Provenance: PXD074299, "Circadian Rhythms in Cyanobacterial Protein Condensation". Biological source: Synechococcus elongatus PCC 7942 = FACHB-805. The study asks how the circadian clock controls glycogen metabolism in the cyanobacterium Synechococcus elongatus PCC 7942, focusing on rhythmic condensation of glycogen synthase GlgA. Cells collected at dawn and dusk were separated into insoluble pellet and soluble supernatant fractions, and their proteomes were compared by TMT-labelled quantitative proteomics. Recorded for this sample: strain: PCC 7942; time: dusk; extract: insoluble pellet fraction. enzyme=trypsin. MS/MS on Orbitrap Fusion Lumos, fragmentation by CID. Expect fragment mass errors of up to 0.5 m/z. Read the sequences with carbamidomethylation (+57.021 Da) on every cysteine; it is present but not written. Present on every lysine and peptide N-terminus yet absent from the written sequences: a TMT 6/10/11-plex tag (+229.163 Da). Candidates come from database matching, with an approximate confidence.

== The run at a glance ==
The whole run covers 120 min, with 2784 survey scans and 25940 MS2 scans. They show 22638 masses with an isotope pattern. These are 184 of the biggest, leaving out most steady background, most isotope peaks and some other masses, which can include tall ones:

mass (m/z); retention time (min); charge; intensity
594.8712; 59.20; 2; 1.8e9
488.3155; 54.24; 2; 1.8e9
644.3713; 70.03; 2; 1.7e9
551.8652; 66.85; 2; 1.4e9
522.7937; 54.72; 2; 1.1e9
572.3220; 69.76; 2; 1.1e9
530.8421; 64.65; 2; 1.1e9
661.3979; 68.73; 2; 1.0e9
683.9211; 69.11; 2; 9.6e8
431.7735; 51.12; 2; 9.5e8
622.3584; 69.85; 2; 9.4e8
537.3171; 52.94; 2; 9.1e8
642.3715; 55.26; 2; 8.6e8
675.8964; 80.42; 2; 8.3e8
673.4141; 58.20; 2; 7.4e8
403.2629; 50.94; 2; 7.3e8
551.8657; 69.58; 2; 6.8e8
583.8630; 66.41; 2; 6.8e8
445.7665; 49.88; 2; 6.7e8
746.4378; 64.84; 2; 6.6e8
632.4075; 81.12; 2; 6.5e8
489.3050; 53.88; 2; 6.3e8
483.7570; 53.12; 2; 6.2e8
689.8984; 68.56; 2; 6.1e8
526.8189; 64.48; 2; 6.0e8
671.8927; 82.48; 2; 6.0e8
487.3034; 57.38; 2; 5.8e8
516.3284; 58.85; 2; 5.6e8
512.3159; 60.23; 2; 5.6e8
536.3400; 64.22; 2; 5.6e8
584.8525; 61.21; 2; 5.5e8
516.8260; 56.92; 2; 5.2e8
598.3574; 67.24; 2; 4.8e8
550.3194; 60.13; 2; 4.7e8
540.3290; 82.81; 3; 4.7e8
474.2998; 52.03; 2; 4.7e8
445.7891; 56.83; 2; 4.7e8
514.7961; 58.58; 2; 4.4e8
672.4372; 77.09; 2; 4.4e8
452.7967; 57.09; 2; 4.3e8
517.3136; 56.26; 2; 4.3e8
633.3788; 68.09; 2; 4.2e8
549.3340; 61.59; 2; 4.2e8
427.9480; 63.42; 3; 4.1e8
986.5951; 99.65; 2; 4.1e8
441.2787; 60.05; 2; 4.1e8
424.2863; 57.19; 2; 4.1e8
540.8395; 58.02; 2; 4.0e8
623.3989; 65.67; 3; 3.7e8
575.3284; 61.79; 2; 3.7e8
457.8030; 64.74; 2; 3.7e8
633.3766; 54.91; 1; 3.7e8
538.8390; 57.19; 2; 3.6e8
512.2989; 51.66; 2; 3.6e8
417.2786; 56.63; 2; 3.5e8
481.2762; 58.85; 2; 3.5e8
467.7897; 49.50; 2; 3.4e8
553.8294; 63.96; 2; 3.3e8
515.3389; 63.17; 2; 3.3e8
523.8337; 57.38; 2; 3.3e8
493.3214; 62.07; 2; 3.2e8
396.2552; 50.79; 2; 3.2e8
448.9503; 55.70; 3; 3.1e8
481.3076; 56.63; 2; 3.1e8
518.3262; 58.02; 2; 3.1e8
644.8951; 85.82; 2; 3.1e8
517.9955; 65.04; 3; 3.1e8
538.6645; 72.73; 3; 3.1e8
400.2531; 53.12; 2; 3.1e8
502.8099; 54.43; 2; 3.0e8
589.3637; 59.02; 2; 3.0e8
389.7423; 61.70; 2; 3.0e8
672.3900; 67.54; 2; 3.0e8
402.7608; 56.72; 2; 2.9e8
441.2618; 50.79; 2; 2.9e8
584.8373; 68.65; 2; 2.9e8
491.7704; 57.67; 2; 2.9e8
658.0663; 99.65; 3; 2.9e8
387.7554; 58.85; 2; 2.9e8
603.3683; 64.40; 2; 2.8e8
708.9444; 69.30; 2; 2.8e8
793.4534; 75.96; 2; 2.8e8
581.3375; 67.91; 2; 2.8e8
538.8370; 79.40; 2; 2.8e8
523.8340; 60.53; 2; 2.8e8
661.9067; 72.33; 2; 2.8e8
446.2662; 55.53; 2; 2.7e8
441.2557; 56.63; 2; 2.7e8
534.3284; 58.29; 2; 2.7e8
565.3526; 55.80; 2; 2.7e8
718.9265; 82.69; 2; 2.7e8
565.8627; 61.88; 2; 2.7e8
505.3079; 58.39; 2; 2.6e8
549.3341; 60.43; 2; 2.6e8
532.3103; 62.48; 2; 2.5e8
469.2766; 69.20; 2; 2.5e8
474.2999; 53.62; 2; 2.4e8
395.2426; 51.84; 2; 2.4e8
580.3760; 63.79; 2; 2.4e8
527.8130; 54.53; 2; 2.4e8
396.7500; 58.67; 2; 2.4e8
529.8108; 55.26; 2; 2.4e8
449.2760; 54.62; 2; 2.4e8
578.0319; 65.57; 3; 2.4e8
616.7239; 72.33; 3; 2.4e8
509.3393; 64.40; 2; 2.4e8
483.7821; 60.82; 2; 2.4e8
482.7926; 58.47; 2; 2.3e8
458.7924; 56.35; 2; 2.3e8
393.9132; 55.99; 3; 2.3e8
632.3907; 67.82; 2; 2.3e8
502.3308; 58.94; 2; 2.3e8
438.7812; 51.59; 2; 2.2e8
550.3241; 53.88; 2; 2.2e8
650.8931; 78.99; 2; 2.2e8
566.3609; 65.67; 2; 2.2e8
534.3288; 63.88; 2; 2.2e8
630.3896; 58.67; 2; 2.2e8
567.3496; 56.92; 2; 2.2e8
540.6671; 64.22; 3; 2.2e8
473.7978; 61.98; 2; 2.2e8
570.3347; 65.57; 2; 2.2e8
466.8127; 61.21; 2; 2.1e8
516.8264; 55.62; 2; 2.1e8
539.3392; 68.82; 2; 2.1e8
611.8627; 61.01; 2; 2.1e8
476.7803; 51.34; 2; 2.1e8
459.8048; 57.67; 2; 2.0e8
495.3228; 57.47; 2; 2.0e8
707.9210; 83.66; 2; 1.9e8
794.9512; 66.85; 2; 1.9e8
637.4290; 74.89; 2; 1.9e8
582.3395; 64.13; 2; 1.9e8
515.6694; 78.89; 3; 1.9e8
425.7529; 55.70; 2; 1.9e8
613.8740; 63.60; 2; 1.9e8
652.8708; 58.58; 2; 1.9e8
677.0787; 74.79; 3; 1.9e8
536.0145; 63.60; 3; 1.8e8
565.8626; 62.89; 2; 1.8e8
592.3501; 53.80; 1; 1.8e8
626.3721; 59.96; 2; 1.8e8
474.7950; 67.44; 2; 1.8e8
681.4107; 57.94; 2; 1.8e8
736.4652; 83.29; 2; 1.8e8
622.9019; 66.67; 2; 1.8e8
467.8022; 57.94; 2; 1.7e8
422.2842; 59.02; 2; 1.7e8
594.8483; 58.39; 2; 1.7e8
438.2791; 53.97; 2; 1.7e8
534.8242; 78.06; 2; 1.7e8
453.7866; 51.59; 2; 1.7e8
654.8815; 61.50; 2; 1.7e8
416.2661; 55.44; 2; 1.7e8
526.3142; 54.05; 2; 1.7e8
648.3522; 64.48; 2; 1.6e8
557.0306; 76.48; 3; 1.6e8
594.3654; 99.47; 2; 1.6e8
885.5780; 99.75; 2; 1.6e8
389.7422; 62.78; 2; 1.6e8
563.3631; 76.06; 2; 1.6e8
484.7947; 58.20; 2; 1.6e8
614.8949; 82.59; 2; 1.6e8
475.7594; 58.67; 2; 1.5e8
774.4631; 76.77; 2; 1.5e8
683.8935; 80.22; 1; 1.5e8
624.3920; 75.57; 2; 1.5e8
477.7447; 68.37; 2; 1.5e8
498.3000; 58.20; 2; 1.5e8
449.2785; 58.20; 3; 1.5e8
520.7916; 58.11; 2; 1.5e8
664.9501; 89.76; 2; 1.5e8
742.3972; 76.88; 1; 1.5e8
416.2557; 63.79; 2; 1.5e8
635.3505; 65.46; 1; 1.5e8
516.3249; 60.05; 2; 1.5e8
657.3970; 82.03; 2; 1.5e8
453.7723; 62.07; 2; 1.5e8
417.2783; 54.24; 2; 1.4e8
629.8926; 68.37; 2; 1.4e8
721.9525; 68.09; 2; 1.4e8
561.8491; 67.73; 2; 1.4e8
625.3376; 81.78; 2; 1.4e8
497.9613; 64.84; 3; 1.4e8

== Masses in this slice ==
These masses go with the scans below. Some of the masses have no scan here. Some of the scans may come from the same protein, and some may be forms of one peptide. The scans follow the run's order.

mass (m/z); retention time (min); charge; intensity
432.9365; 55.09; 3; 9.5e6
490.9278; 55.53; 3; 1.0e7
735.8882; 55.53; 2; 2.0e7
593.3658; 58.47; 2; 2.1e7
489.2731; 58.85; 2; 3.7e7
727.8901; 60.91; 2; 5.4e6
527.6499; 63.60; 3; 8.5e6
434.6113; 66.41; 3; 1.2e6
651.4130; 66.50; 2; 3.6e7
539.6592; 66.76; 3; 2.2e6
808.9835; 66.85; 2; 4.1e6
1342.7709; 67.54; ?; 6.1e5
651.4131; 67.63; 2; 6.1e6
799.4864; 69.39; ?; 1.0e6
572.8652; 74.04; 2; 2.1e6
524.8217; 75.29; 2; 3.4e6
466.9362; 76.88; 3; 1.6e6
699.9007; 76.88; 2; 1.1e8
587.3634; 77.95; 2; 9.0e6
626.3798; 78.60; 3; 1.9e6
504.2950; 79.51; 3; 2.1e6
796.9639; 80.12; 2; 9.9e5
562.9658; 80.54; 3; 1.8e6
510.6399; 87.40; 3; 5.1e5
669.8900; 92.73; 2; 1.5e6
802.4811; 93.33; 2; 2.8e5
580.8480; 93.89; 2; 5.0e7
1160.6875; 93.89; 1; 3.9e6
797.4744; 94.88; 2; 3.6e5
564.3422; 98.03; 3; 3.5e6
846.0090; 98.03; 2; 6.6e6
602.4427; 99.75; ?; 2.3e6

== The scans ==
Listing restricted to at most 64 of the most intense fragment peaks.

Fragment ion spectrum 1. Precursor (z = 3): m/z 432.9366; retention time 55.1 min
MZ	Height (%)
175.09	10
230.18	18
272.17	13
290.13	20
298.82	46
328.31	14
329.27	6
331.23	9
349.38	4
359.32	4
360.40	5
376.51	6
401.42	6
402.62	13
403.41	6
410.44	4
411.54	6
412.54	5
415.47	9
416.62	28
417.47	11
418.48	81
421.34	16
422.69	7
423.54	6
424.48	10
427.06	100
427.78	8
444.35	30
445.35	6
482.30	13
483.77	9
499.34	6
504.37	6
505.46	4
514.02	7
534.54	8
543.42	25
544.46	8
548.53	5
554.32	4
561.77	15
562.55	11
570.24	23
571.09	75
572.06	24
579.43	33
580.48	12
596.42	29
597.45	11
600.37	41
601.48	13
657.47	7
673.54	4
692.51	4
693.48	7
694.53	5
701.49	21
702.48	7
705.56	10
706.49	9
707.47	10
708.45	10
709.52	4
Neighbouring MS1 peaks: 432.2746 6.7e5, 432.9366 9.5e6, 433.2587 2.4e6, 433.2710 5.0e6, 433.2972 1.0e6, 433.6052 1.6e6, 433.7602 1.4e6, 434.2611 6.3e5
Identified fragments: y1 at 175.09 | y2 at 272.17 | y4 at 499.34 | y5 at 596.42 | y5^2 at 298.82 | y6^2 at 349.38 | y9^2 at 483.77 | b1 at 331.23 | b2 at 444.35 | b3 at 543.42 | b4 at 600.37 | b5 at 701.49 | y4-17 at 482.30 | y8-18^2 at 418.48 | b2 M+1 at 445.35 | b3 M+1 at 544.46 | y5 M+1 at 597.45 | b4 M+1 at 601.48 | b5 M+1 at 702.48
Top candidate: TIVGTPARPR (almost certain)
Source protein: Large ribosomal subunit protein uL18 (rplR, Q31L22)

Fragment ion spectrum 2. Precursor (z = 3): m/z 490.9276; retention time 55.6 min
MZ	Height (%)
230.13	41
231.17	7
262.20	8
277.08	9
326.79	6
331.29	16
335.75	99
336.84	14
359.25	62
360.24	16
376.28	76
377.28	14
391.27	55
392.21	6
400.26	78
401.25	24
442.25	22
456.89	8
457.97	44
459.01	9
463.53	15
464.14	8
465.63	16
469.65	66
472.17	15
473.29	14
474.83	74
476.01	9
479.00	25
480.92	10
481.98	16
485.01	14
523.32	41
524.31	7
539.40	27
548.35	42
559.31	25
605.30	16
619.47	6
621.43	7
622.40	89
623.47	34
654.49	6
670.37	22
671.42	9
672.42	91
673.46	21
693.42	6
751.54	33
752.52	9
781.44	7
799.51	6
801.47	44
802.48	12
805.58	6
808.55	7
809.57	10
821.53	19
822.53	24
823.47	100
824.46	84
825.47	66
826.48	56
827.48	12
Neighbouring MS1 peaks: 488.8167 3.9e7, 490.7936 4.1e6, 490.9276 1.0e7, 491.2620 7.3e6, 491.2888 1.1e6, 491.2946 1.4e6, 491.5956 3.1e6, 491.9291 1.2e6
Identified fragments: y1 at 376.28 | y2 at 523.32 | y2^2 at 262.20 | y3 at 670.37 | y3^2 at 335.75 | y4 at 799.51 | y4^2 at 400.26 | y5^2 at 456.89 | b5 at 559.31 | b6 at 672.42 | b7 at 801.47 | b8^2 at 474.83 | b9^2 at 548.35 | y4-18 at 781.44 | b9-18^2 at 539.40 | y1 M+1 at 377.28 | y2 M+1 at 524.31 | y3 M+1 at 671.42 | b6 M+1 at 673.46 | b7 M+1 at 802.48
Top candidate: GAGSGIEM[Oxidation]M[Oxidation]K (almost certain)
Source protein: Probable cytosol aminopeptidase (pepA, O06865)

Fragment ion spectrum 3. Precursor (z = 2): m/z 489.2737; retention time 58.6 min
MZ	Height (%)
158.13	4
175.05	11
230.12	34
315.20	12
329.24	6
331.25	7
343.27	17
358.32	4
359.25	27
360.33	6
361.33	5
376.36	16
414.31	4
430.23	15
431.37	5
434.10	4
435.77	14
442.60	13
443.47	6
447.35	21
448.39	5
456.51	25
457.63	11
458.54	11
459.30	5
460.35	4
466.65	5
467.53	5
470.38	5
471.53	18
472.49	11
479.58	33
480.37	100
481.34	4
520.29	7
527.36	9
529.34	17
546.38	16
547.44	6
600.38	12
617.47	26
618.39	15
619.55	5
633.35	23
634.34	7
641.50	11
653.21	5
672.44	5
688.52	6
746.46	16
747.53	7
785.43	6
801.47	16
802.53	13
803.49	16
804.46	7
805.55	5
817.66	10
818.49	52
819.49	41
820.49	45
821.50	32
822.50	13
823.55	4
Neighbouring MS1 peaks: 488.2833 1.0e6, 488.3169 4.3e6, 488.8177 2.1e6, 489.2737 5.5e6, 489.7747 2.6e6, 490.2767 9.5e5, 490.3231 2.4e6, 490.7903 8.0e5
Identified fragments: y1 at 175.05 | b5 at 746.46 | b6 at 803.49 | y1-17 at 158.13 | y3-17 at 343.27 | b2-18 at 430.23 | b4-18 at 600.38 | b6-18 at 785.43 | p-18^2 at 480.37 | b2-18 M+1 at 431.37 | b5 M+1 at 747.53 | b6 M+1 at 804.46
Top candidate: AM[Oxidation]IGQGR (highly likely)
Source protein: Uncharacterized protein SED0012 (SED0012, Q8KPU6)

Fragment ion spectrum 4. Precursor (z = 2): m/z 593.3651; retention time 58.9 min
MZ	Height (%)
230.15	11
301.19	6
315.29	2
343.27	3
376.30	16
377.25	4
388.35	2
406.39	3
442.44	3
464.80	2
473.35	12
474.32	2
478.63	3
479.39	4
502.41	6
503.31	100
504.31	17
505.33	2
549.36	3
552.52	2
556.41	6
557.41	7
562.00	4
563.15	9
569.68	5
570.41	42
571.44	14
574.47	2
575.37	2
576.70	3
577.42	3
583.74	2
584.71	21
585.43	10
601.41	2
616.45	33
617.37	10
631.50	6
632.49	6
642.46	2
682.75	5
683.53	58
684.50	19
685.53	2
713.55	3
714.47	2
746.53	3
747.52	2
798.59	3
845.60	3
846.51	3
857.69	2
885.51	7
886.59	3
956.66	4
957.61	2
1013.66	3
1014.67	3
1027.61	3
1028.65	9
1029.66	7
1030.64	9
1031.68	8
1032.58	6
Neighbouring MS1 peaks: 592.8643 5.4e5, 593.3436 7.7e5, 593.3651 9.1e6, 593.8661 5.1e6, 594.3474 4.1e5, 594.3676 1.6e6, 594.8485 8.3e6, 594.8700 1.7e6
Identified fragments: y1 at 376.30 | y2 at 473.35 | y3 at 570.41 | y4 at 683.53 | y5 at 798.59 | y6 at 885.51 | b1 at 301.19 | b2 at 388.35 | b3 at 503.31 | b4 at 616.45 | b5 at 713.55 | p-18^2 at 584.71 | y1 M+1 at 377.25 | y2 M+1 at 474.32 | b3 M+1 at 504.31 | y3 M+1 at 571.44 | b4 M+1 at 617.37 | y4 M+1 at 684.50 | y6 M+1 at 886.59
Top candidate: ASDLPPK (almost certain)
Source protein: Probable cytosol aminopeptidase (pepA, O06865)

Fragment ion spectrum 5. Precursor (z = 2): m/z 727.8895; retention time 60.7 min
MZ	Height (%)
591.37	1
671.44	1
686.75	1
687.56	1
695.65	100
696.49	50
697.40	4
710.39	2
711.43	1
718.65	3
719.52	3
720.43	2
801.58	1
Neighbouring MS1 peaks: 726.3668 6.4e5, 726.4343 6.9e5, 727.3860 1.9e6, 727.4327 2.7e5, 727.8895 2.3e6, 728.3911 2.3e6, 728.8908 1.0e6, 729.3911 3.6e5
Identified fragments: no assignments
Top candidate: GAGSGIEM[Oxidation]MK (less likely); or GAGSGIEMM[Oxidation]K (less likely)
Source protein: Probable cytosol aminopeptidase (pepA, O06865), if the peptide is right

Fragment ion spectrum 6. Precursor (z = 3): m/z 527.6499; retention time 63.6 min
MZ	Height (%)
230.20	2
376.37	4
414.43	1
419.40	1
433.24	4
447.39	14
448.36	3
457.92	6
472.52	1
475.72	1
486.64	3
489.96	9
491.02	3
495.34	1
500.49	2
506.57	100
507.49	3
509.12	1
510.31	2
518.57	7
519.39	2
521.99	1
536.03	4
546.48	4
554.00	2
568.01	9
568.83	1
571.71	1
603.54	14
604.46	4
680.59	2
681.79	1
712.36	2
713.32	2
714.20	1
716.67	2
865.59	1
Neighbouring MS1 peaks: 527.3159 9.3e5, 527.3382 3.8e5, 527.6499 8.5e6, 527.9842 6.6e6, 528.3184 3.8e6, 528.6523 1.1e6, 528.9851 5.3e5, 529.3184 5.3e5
Identified fragments: y1 at 376.37 | y2 at 447.39 | y3 at 546.48 | b6^2 at 433.24 | b7^2 at 489.96 | b8^2 at 518.57 | b9^2 at 568.01 | y4 or b10^2 at 603.54 | y2 M+1 at 448.36
Top candidate: RGM[Oxidation]GAFLGVAK (almost certain)
Source protein: Probable cytosol aminopeptidase (pepA, O06865)

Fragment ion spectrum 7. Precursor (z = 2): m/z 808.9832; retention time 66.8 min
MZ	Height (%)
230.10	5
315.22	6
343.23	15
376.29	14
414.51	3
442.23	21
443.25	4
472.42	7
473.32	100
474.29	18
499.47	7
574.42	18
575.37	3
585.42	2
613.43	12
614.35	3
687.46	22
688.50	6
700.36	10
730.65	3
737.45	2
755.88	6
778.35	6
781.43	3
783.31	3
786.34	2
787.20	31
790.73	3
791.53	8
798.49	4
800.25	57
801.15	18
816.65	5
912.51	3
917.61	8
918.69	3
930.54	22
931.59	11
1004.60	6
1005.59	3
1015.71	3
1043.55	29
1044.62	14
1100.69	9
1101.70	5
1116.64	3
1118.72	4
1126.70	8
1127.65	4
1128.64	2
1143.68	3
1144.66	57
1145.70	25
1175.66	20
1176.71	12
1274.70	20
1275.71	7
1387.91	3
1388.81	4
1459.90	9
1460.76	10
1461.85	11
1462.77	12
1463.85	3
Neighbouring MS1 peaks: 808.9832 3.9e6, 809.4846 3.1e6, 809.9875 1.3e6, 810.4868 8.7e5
Identified fragments: y1 at 376.29 | y2 at 473.32 | y3 at 574.42 | y4 at 687.46 | y5 at 816.65 | y6 at 917.61 | y7 at 1004.60 | y8 at 1118.72 | y9 at 1175.66 | y10 at 1274.70 | b1 at 343.23 | b2 at 442.23 | b3 at 499.47 | b4 at 613.43 | b5 at 700.36 | b7 at 930.54 | b8 at 1043.55 | b9 at 1144.66 | y5-18 at 798.49 | y8-18 at 1100.69 | b7-18 at 912.51 | b9-18 at 1126.70 | a1 at 315.22 | a4 at 585.42 | a9 at 1116.64 | p-18^2 at 800.25 | b2 M+1 at 443.25 | y2 M+1 at 474.29 | y3 M+1 at 575.37 | b4 M+1 at 614.35 | y4 M+1 at 688.50 | y6 M+1 at 918.69 | b7 M+1 at 931.59 | y7 M+1 at 1005.59 | b8 M+1 at 1044.62 | b9 M+1 at 1145.70 | y9 M+1 at 1176.71 | y10 M+1 at 1275.71
Top candidate: LVGNSTELTPK (almost certain)
Source protein: Carboxymethylenebutenolidase (Synpcc7942_0969, Q31PM0)

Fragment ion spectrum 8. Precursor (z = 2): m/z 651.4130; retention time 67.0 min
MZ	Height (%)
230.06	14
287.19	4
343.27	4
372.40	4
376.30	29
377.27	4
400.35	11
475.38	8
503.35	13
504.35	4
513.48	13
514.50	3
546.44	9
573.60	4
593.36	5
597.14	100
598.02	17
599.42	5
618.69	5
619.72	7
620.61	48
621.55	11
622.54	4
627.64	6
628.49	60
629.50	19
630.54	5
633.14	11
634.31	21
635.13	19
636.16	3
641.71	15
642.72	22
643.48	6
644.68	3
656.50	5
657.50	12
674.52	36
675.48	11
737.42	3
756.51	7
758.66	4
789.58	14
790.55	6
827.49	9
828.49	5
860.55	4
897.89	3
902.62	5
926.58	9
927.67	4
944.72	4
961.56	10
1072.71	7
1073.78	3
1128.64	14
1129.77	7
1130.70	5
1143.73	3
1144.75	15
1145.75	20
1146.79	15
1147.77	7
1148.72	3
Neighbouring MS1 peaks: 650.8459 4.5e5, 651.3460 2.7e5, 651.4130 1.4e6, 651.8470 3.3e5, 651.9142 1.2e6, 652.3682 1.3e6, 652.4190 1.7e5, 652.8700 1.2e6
Identified fragments: y1 at 376.30 | y2 at 475.38 | y3 at 546.44 | y4 at 674.52 | y5 at 789.58 | y6 at 902.62 | b1 at 287.19 | b2 at 400.35 | b3 at 513.48 | b4 at 628.49 | b5 at 756.51 | b6 at 827.49 | b7 at 926.58 | y4-18 at 656.50 | y4-17 at 657.50 | a2 at 372.40 | p-18^2 at 642.72 | y1 M+1 at 377.27 | b3 M+1 at 514.50 | b4 M+1 at 629.50 | y4 M+1 at 675.48 | y5 M+1 at 790.55 | b6 M+1 at 828.49 | b7 M+1 at 927.67
Top candidate: GLIDQAVK (almost certain)
Source protein: Glutamate--tRNA ligase (gltX, Q8L1E5)

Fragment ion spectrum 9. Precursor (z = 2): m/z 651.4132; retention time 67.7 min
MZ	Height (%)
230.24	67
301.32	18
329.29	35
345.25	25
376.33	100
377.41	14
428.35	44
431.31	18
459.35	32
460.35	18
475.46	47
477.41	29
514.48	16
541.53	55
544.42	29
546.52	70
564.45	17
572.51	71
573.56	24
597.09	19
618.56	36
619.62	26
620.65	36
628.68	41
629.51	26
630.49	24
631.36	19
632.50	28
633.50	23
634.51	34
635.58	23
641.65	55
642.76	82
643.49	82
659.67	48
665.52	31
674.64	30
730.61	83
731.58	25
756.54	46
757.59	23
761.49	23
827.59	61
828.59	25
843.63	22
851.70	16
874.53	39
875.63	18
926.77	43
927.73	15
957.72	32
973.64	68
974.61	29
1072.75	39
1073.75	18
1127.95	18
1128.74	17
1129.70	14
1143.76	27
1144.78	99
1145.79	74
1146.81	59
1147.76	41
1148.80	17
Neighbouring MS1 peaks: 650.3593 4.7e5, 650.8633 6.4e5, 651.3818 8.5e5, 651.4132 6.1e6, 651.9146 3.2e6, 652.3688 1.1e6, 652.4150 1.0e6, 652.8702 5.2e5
Identified fragments: y1 at 376.33 | y2 at 475.46 | y3 at 546.52 | y4 at 659.67 | y5 at 730.61 | y6 at 843.63 | y7 at 957.72 | b1 at 345.25 | b2 at 459.35 | b3 at 572.51 | b4 at 643.49 | b5 at 756.54 | b6 at 827.59 | b7 at 926.77 | a2 at 431.31 | a3 at 544.42 | p-18^2 at 642.76 | y1 M+1 at 377.41 | b3 M+1 at 573.56 | y5 M+1 at 731.58 | b5 M+1 at 757.59 | b6 M+1 at 828.59 | b7 M+1 at 927.73
Top candidate: DNIALAVK (almost certain)
Source protein: Nitrate import ATP-binding protein NrtD (nrtD, P38046)

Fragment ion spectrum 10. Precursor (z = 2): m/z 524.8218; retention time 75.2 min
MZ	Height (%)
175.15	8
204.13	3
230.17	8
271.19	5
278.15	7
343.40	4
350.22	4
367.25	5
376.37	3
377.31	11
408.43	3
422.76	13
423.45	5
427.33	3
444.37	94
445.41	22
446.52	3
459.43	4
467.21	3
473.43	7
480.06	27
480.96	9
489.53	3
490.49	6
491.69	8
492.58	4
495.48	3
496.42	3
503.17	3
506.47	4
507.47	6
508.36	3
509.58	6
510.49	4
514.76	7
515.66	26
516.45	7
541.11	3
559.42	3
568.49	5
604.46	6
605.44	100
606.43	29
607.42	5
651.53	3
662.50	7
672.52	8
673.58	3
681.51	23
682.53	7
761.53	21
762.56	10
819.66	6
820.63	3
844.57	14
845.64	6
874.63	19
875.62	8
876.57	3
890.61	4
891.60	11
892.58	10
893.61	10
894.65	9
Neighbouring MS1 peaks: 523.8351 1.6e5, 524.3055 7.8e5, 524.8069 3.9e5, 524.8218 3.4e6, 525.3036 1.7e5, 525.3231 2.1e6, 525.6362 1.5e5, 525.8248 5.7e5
Identified fragments: y1 at 175.15 | y4 at 444.37 | y5 at 559.42 | y6 at 672.52 | b1 at 377.31 | b2 at 490.49 | b3 at 605.44 | b4 at 662.50 | b5 at 761.53 | b6 at 874.63 | y4-17 at 427.33 | y4 M+1 at 445.41 | b3 M+1 at 606.43 | y6 M+1 at 673.58 | b5 M+1 at 762.56 | b6 M+1 at 875.62
Top candidate: FIN[Deamidated]GVLR (almost certain)
Source protein: Transcription antitermination protein NusB (nusB, Q8GIR7)

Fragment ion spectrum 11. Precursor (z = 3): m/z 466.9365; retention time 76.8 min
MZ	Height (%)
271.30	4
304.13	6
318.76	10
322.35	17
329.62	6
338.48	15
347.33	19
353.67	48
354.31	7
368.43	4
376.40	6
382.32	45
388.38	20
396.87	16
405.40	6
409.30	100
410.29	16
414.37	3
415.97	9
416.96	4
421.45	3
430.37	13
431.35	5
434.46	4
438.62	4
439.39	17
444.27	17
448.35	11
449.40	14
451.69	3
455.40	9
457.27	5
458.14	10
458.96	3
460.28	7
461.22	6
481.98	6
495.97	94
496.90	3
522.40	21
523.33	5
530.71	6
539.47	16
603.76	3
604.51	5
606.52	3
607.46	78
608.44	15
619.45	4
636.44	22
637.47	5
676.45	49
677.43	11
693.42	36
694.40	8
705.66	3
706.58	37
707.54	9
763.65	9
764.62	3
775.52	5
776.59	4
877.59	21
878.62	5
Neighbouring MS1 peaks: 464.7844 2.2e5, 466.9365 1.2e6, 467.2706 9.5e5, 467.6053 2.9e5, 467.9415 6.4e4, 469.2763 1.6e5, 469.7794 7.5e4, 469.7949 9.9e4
Identified fragments: y2 at 322.35 | y3 at 409.30 | y4 at 522.40 | y5 at 636.44 | y5^2 at 318.76 | y6 at 693.42 | y6^2 at 347.33 | y7^2 at 396.87 | b2 at 444.27 | b3 at 607.46 | b4 at 706.58 | b5 at 763.65 | b5^2 at 382.32 | b6 at 877.59 | b6^2 at 439.39 | b7^2 at 495.97 | b8^2 at 539.47 | y7-17 at 775.52 | b6-18^2 at 430.37 | y3 M+1 at 410.29 | y4 M+1 at 523.33 | b3 M+1 at 608.44 | y5 M+1 at 637.47 | y6 M+1 at 694.40 | b4 M+1 at 707.54 | b5 M+1 at 764.62 | b6 M+1 at 878.62
Top candidate: TIYVGNLSFR (almost certain)
Source protein: RNA-binding region RNP-1 (Synpcc7942_1999, Q31LP0)

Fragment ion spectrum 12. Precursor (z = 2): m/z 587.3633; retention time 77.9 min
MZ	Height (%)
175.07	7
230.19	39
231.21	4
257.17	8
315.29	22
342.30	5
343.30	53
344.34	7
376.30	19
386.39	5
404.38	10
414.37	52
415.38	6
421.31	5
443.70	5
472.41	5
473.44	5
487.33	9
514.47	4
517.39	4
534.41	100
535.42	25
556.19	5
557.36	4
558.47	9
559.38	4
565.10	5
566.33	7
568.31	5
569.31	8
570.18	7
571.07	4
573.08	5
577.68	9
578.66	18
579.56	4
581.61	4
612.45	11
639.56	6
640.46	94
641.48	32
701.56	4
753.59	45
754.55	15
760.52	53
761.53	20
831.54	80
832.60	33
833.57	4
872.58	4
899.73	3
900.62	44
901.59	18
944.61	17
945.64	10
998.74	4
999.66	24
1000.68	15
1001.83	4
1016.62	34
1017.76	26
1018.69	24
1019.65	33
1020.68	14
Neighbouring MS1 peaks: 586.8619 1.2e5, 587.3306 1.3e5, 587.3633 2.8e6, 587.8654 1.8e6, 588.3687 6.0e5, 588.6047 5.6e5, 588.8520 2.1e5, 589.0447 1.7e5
Identified fragments: y1 at 175.07 | y3 at 421.31 | y4 at 534.41 | y6 at 760.52 | y7 at 831.54 | b1 at 343.30 | b2 at 414.37 | b4 at 640.46 | b5 at 753.59 | b6 at 900.62 | b7 at 999.66 | y2-17 at 257.17 | y3-17 at 404.38 | y4-17 at 517.39 | a1 at 315.29 | a2 at 386.39 | a4 at 612.45 | a6 at 872.58 | p-18^2 at 578.66 | b2 M+1 at 415.38 | y4 M+1 at 535.42 | b4 M+1 at 641.48 | b5 M+1 at 754.55 | y6 M+1 at 761.53 | y7 M+1 at 832.60 | b6 M+1 at 901.59 | b7 M+1 at 1000.68
Top candidate: IAPELFVR (almost certain)
Source protein: Carboxymethylenebutenolidase (Synpcc7942_0969, Q31PM0)

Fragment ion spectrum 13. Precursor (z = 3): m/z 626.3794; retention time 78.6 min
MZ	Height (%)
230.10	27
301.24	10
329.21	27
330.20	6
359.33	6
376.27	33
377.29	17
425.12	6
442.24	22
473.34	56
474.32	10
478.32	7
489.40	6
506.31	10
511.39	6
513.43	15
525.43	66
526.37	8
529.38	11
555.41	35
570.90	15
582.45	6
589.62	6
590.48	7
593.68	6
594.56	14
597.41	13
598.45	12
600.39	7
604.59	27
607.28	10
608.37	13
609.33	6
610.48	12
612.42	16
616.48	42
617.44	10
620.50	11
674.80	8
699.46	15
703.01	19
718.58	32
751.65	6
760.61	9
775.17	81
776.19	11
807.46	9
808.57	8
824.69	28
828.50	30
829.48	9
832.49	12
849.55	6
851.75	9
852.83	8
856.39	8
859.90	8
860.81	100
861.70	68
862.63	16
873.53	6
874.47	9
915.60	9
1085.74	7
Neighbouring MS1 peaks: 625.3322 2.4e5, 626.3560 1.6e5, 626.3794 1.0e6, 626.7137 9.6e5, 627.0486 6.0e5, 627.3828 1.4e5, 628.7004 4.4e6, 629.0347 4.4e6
Identified fragments: y1 at 376.27 | y2 at 473.34 | y5 at 849.55 | y7^2 at 525.43 | y10^2 at 674.80 | y11^2 at 718.58 | y12^2 at 775.17 | b1 at 329.21 | b2 at 442.24 | b3 at 529.38 | b5 at 699.46 | b6 at 828.50 | b7 at 915.60 | b9 at 1085.74 | b11^2 at 703.01 | b12^2 at 751.65 | y1-17 at 359.33 | y3-17 at 612.42 | y5-17 at 832.49 | b4-18 at 610.48 | a1 at 301.24 | a4 at 600.39 | p-18^3 at 620.50 | y2 M+1 at 474.32 | b6 M+1 at 829.48
Top candidate: VLSVAESLGYRPK (almost certain)
Source protein: L-glutamine synthetase (Synpcc7942_2296, Q31KU3)

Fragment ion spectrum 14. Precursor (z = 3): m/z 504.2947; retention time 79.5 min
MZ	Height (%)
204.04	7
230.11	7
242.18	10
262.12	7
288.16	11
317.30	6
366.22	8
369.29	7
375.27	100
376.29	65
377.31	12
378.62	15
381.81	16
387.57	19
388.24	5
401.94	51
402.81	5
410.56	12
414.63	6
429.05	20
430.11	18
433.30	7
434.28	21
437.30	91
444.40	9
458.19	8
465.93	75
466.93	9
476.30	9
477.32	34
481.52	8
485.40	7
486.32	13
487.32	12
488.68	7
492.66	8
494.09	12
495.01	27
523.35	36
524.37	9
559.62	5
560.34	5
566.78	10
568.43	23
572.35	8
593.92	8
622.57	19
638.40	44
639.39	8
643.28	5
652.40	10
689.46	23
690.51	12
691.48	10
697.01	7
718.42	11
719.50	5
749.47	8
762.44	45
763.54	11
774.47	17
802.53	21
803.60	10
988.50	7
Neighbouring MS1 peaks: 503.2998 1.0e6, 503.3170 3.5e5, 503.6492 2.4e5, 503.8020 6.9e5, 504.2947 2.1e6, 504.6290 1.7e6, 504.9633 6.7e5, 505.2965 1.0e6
Identified fragments: y2 at 523.35 | y2^2 at 262.12 | y3 at 638.40 | y4^2 at 369.29 | y6^2 at 476.30 | b3 at 560.34 | b5 at 774.47 | b6^2 at 437.30 | b7 at 988.50 | b7^2 at 495.01 | b8^2 at 568.43 | b4-18 at 643.28 | y2 M+1 at 524.37 | y3 M+1 at 639.39
Top candidate: CGITLVDFK (almost certain)
Source protein: Phosphoribosylaminoimidazole-succinocarboxamide synthase (purC, Q31PR2)

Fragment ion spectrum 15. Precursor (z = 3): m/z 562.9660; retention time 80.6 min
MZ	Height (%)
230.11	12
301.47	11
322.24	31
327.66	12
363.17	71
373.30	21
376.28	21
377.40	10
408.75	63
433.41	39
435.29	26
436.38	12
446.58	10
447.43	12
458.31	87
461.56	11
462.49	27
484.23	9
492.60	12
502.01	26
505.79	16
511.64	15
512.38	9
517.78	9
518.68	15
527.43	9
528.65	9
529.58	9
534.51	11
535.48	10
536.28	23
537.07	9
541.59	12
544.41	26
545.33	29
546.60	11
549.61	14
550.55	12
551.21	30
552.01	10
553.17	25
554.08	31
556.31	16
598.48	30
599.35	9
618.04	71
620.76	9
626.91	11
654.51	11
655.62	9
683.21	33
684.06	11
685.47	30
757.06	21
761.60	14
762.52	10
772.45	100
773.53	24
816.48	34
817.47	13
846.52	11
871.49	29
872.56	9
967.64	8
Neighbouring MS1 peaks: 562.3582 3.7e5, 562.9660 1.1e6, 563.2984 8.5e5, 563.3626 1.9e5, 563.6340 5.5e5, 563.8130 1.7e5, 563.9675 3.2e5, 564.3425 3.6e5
Identified fragments: y2 at 322.24 | y3 at 435.29 | y4 at 598.48 | y5 at 685.47 | y6 at 772.45 | y7 at 871.49 | b6 at 816.48 | b6^2 at 408.75 | b7^2 at 458.31 | b8^2 at 502.01 | b9^2 at 545.33 | b10^2 at 626.91 | b11^2 at 683.21 | b12^2 at 757.06 | b10-18^2 at 618.04 | y4 M+1 at 599.35 | y6 M+1 at 773.53 | b6 M+1 at 817.47 | y7 M+1 at 872.56
Top candidate: GAINCAVSSYLFR (almost certain)
Source protein: Phosphoribosylaminoimidazole-succinocarboxamide synthase (purC, Q31PR2)

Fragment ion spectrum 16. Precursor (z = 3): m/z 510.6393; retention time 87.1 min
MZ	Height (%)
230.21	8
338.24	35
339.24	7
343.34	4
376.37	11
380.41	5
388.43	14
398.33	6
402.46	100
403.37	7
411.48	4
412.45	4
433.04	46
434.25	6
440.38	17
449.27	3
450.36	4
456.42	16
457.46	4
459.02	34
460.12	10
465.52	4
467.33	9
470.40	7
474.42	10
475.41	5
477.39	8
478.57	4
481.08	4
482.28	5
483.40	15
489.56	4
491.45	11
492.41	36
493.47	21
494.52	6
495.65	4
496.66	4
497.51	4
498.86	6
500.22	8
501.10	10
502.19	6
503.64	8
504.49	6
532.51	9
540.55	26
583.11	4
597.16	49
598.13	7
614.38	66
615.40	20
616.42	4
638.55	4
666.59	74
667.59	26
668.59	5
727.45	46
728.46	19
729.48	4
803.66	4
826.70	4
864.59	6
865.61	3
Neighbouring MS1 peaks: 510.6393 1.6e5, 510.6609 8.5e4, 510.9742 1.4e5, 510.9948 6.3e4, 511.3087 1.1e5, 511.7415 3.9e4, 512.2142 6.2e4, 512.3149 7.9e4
Identified fragments: y2 at 338.24 | y3 at 467.33 | y4 at 614.38 | y5 at 727.45 | y6 at 864.59 | y6^2 at 433.04 | b1 at 343.34 | b2 at 456.42 | b4 at 666.59 | b5 at 803.66 | b5^2 at 402.46 | b6^2 at 459.02 | b7^2 at 532.51 | b8^2 at 597.16 | y3-18 at 449.27 | b2 M+1 at 457.46 | y4 M+1 at 615.40 | b4 M+1 at 667.59 | y5 M+1 at 728.46 | y6 M+1 at 865.61
Top candidate: LLPLHIFEYR (almost certain)
Source protein: Peptidase S16, lon-like (Synpcc7942_0882, Q31PV7)

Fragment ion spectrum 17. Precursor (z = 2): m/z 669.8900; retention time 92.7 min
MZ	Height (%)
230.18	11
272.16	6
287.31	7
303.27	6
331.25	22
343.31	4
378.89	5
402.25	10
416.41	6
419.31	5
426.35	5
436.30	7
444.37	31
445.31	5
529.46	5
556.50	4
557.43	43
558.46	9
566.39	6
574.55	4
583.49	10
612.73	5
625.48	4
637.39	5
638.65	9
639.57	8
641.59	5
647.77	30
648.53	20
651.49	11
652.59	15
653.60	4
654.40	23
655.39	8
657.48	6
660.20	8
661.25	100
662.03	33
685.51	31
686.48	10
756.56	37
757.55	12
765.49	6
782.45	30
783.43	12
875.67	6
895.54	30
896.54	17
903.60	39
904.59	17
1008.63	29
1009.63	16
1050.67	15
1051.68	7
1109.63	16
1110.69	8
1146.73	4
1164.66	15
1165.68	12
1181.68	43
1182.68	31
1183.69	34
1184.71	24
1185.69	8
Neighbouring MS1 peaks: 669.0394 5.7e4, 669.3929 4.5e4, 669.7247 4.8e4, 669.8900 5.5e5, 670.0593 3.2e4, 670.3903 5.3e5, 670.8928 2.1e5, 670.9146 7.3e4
Identified fragments: y3 at 436.30 | y4 at 583.49 | y5 at 654.40 | y6 at 782.45 | y7 at 895.54 | y8 at 1008.63 | b1 at 331.25 | b2 at 444.37 | b3 at 557.43 | b4 at 685.51 | b5 at 756.56 | b6 at 903.60 | b7 at 1050.67 | b8 at 1164.66 | y2-17 at 272.16 | y3-17 at 419.31 | y4-17 at 566.39 | y5-17 at 637.39 | y6-17 at 765.49 | b2-18 at 426.35 | b8-18 at 1146.73 | a1 at 303.27 | a2 at 416.41 | a3 at 529.46 | a4 at 657.48 | a6 at 875.67 | p-18^2 at 661.25 | b2 M+1 at 445.31 | b3 M+1 at 558.46 | y5 M+1 at 655.39 | b4 M+1 at 686.48 | b5 M+1 at 757.55 | y6 M+1 at 783.43 | y7 M+1 at 896.54 | b6 M+1 at 904.59 | y8 M+1 at 1009.63 | b7 M+1 at 1051.68 | b8 M+1 at 1165.68
Top candidate: TLLQAFFNR (almost certain)
Source protein: Phosphoribosylaminoimidazole-succinocarboxamide synthase (purC, Q31PR2)

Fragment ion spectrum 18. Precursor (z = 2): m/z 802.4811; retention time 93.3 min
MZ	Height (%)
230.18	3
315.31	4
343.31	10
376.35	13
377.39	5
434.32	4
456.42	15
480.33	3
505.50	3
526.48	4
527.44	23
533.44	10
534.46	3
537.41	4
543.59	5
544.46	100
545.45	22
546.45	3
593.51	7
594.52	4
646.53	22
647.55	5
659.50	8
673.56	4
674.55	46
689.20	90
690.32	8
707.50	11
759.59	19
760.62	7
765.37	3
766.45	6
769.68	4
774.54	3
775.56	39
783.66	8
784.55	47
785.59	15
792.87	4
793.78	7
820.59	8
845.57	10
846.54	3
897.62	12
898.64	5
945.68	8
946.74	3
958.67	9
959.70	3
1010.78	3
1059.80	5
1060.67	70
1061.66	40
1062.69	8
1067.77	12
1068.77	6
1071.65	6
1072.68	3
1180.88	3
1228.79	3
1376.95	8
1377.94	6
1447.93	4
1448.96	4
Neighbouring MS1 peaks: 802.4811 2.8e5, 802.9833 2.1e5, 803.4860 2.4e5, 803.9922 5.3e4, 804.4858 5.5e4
Identified fragments: y1 at 376.35 | y3 at 544.46 | y4 at 659.50 | y5 at 845.57 | y6 at 958.67 | y7 at 1071.65 | b2 at 434.32 | b3 at 533.44 | b4 at 646.53 | b5 at 759.59 | b6 at 945.68 | b7 at 1060.67 | b9 at 1228.79 | y3-18 at 526.48 | a3 at 505.50 | y3-17 or y7-18^2 at 527.44 | b3 M+1 at 534.46 | y3 M+1 at 545.45 | b4 M+1 at 647.55 | b5 M+1 at 760.62 | y5 M+1 at 846.54 | b6 M+1 at 946.74 | y6 M+1 at 959.70 | b7 M+1 at 1061.66 | y7 M+1 at 1072.68
Top candidate: FGVLLWDPAK (almost certain)
Source protein: Peptidase S16, lon-like (Synpcc7942_0882, Q31PV7)

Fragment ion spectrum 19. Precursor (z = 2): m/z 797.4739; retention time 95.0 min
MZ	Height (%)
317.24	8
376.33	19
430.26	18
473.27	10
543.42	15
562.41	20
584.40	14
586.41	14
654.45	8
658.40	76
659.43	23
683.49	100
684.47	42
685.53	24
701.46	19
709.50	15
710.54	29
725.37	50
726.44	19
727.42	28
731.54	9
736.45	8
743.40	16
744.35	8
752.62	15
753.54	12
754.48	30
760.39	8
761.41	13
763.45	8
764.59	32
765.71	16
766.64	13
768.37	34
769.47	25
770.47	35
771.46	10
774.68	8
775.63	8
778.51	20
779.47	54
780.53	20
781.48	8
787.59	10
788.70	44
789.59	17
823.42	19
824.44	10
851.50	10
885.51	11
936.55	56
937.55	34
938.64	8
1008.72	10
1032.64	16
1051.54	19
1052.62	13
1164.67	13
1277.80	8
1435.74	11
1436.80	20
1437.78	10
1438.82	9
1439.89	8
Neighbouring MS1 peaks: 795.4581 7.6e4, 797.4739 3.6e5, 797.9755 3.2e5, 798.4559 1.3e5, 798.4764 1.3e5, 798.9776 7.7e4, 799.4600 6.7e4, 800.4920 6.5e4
Identified fragments: y1 at 376.33 | y2 at 562.41 | y3 at 709.50 | y4 at 823.42 | y5 at 936.55 | y6 at 1051.54 | y7 at 1164.67 | y8 at 1277.80 | b1 at 317.24 | b2 at 430.26 | b3 at 543.42 | b4 at 658.40 | b6 at 885.51 | b7 at 1032.64 | p-18^2 at 788.70 | b4 M+1 at 659.43 | y4 M+1 at 824.44 | y5 M+1 at 937.55 | y6 M+1 at 1052.62
Top candidate: SILDLNFWK (almost certain)
Source protein: Diguanylate cyclase (GGDEF domain) with PAS/PAC sensor (Synpcc7942_1811, Q31M78)

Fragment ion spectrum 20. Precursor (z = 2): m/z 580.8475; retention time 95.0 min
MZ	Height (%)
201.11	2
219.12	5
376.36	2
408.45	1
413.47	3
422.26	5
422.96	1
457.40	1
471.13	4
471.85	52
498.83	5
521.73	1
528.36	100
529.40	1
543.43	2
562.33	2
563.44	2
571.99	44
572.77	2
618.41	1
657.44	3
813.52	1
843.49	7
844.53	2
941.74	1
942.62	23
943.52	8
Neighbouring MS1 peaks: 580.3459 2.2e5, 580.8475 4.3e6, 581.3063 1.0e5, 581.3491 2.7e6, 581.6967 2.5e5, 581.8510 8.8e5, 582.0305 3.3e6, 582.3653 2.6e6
Identified fragments: y2 at 219.12 | b3 at 543.43 | b4 at 657.44 | b5 at 843.49 | b6 at 942.62 | y2-18 at 201.11 | p-18^2 at 571.99 | b5 M+1 at 844.53 | b6 M+1 at 943.52
Top candidate: TLVNWVLS (highly likely)
Source protein: Probable cytosol aminopeptidase (pepA, O06865)

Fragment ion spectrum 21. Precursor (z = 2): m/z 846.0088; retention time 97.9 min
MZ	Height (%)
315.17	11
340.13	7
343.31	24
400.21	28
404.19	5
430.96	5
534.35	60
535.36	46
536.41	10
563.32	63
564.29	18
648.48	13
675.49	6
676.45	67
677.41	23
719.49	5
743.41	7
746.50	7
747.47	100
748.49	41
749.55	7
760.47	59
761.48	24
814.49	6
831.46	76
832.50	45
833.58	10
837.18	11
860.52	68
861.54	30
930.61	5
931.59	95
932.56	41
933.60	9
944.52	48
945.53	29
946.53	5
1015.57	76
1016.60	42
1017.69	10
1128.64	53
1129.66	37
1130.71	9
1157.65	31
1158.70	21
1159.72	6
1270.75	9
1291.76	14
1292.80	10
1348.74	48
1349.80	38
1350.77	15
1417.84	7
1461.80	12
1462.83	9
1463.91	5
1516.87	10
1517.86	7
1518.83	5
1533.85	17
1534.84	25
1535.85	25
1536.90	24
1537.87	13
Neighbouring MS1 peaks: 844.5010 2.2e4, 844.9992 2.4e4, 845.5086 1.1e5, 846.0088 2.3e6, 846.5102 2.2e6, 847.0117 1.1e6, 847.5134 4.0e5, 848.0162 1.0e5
Against scan 12, the neutral mass is about 517.29 Da heavier. Shared peaks include that scan's b1, y4, y6 and y7. Moved by the same mass: that scan's b2 to 931.59 (b7 here), b4 to 1157.65 (b9 here), b5 to 1270.75 (b10 here), b6 to 1417.84 (b11 here), b7 to 1516.87 (b12 here).
Identified fragments: y4 at 534.35 | y6 at 760.47 | y7 at 831.46 | y8 at 944.52 | y9 at 1015.57 | y10 at 1128.64 | y11 at 1291.76 | y12 at 1348.74 | b1 at 343.31 | b2 at 400.21 | b3 at 563.32 | b4 at 676.45 | b5 at 747.47 | b6 at 860.52 | b7 at 931.59 | b9 at 1157.65 | b10 at 1270.75 | b11 at 1417.84 | b12 at 1516.87 | y3-17 at 404.19 | y6-17 at 743.41 | y7-17 at 814.49 | a1 at 315.17 | a4 at 648.48 | a5 at 719.49 | p-18^2 at 837.18 | b3 M+1 at 564.29 | b4 M+1 at 677.41 | b5 M+1 at 748.49 | y6 M+1 at 761.48 | y7 M+1 at 832.50 | b6 M+1 at 861.54 | b7 M+1 at 932.56 | y8 M+1 at 945.53 | y9 M+1 at 1016.60 | y10 M+1 at 1129.66 | b9 M+1 at 1158.70 | y11 M+1 at 1292.80 | y12 M+1 at 1349.80 | b12 M+1 at 1517.86
Top candidate: LGYLAIAPELFVR (almost certain)
Source protein: Carboxymethylenebutenolidase (Synpcc7942_0969, Q31PM0)

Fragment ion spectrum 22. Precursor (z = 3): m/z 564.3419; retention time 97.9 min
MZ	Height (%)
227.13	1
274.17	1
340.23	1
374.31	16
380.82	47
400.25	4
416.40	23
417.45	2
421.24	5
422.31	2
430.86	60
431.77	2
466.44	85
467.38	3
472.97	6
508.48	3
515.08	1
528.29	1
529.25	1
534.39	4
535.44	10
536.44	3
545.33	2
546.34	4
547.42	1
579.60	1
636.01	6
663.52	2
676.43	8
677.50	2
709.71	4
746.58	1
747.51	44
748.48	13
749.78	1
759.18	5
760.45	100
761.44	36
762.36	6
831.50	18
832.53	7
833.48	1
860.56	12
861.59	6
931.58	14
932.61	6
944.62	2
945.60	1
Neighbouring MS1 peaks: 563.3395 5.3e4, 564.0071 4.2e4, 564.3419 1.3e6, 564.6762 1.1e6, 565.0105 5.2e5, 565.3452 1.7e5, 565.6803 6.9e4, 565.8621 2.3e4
Same neutral mass as scan 21, in a different charge state and at about the same time. Recurring here: scan 21's b4, b5, b6, b7, y4, y6, y7 and y8.
Identified fragments: y3 at 421.24 | y4 at 534.39 | y5 at 663.52 | y6 at 760.45 | y6^2 at 380.82 | y7 at 831.50 | y7^2 at 416.40 | y8 at 944.62 | y8^2 at 472.97 | y9^2 at 508.48 | b2 at 400.25 | b4 at 676.43 | b5 at 747.51 | b5^2 at 374.31 | b6 at 860.56 | b6^2 at 430.86 | b7 at 931.58 | b7^2 at 466.44 | b10^2 at 636.01 | b12^2 at 759.18 | b3-18 at 545.33 | a3 at 535.44 | y3 M+1 at 422.31 | b4 M+1 at 677.50 | b5 M+1 at 748.48 | y6 M+1 at 761.44 | y7 M+1 at 832.53 | b6 M+1 at 861.59 | b7 M+1 at 932.61 | y8 M+1 at 945.60
Top candidate: LGYLAIAPELFVR (almost certain)
Source protein: Carboxymethylenebutenolidase (Synpcc7942_0969, Q31PM0)

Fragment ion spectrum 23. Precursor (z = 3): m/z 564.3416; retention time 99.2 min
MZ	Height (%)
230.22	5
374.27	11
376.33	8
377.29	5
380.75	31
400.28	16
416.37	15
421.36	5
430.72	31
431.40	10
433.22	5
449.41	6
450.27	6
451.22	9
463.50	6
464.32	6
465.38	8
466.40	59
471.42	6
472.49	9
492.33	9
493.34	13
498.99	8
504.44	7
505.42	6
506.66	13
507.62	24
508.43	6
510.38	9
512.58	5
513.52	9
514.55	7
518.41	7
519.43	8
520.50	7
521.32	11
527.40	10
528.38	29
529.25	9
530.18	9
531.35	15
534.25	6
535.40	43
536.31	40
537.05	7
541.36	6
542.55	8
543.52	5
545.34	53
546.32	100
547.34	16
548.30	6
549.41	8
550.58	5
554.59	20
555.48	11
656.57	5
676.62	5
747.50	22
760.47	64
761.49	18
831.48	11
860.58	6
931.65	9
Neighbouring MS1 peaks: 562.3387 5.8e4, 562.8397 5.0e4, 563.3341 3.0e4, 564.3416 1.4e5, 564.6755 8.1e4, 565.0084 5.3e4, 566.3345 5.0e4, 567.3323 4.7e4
Same neutral mass as scan 21, in a different charge state. Recurring here: scan 21's b2, b4, b5, b6, b7, y4, y6 and y7.
Identified fragments: y3 at 421.36 | y4 at 534.25 | y6 at 760.47 | y6^2 at 380.75 | y7 at 831.48 | y7^2 at 416.37 | b2 at 400.28 | b4 at 676.62 | b5 at 747.50 | b6 at 860.58 | b6^2 at 430.72 | b7 at 931.65 | b7^2 at 466.40 | b3-18 at 545.34 | a3 at 535.40 | y6 M+1 at 761.49
Top candidate: LGYLAIAPELFVR (almost certain)
Source protein: Carboxymethylenebutenolidase (Synpcc7942_0969, Q31PM0)

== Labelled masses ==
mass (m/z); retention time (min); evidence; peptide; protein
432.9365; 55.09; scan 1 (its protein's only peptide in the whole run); TIVGTPARPR; rplR (rests on one peptide)
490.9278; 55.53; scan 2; GAGSGIEM[Oxidation]M[Oxidation]K; pepA
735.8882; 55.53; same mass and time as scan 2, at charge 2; GAGSGIEM[Oxidation]M[Oxidation]K; pepA
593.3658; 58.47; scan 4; ASDLPPK; pepA
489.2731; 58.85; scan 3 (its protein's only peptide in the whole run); AM[Oxidation]IGQGR; Uncharacterized protein SED0012 (Q8KPU6) (rests on one peptide)
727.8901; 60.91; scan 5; GAGSGIEM[Oxidation]MK (only a guess); pepA, if the peptide is right
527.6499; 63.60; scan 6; RGM[Oxidation]GAFLGVAK; pepA
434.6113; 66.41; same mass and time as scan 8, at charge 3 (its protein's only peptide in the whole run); GLIDQAVK; gltX (rests on one peptide)
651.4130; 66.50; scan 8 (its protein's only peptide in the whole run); GLIDQAVK; gltX (rests on one peptide)
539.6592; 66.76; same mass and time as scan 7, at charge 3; LVGNSTELTPK; Carboxymethylenebutenolidase (Q31PM0)
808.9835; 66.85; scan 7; LVGNSTELTPK; Carboxymethylenebutenolidase (Q31PM0)
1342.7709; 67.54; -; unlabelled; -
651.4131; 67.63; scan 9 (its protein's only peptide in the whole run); DNIALAVK; nrtD (rests on one peptide)
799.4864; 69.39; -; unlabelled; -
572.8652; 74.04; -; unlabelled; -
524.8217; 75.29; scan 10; FIN[Deamidated]GVLR; nusB
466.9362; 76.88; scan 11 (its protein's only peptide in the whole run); TIYVGNLSFR; RNA-binding region RNP-1 (Q31LP0) (rests on one peptide)
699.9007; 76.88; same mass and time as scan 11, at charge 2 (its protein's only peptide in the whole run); TIYVGNLSFR; RNA-binding region RNP-1 (Q31LP0) (rests on one peptide)
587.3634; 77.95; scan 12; IAPELFVR; Carboxymethylenebutenolidase (Q31PM0)
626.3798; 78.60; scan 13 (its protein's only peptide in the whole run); VLSVAESLGYRPK; L-glutamine synthetase (Q31KU3) (rests on one peptide)
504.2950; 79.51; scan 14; CGITLVDFK; purC
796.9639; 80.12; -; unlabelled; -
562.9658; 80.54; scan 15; GAINCAVSSYLFR; purC
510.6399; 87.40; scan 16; LLPLHIFEYR; Peptidase S16, lon-like (Q31PV7)
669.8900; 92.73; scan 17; TLLQAFFNR; purC
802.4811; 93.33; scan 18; FGVLLWDPAK; Peptidase S16, lon-like (Q31PV7)
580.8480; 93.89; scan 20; TLVNWVLS; pepA
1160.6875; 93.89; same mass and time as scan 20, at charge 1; TLVNWVLS; pepA
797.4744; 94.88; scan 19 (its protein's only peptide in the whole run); SILDLNFWK; Diguanylate cyclase (GGDEF domain) with PAS/PAC sensor (Q31M78) (rests on one peptide)
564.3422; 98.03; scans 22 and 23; LGYLAIAPELFVR; Carboxymethylenebutenolidase (Q31PM0)
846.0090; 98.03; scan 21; LGYLAIAPELFVR; Carboxymethylenebutenolidase (Q31PM0)
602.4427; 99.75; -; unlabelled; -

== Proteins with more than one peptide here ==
- Scans 2, 4, 6 and 20: 4 peptides of Probable cytosol aminopeptidase (pepA, O06865). These scans cover residues 218-235, 269-278 and 479-486 of its 486 residues. Scan 5 may belong here too.
- Scans 7, 12, 21, 22 and 23: 3 peptides of Carboxymethylenebutenolidase (Synpcc7942_0969, Q31PM0). These scans cover residues 91-103 and 181-191 of its 275 residues.
- Scans 14, 15 and 17: 3 peptides of Phosphoribosylaminoimidazole-succinocarboxamide synthase (purC, Q31PR2). These scans cover residues 45-57 and 158-175 of its 241 residues.
- Scans 16 and 18: 2 peptides of Peptidase S16, lon-like (Synpcc7942_0882, Q31PV7). These scans cover residues 26-35 and 50-59 of its 218 residues.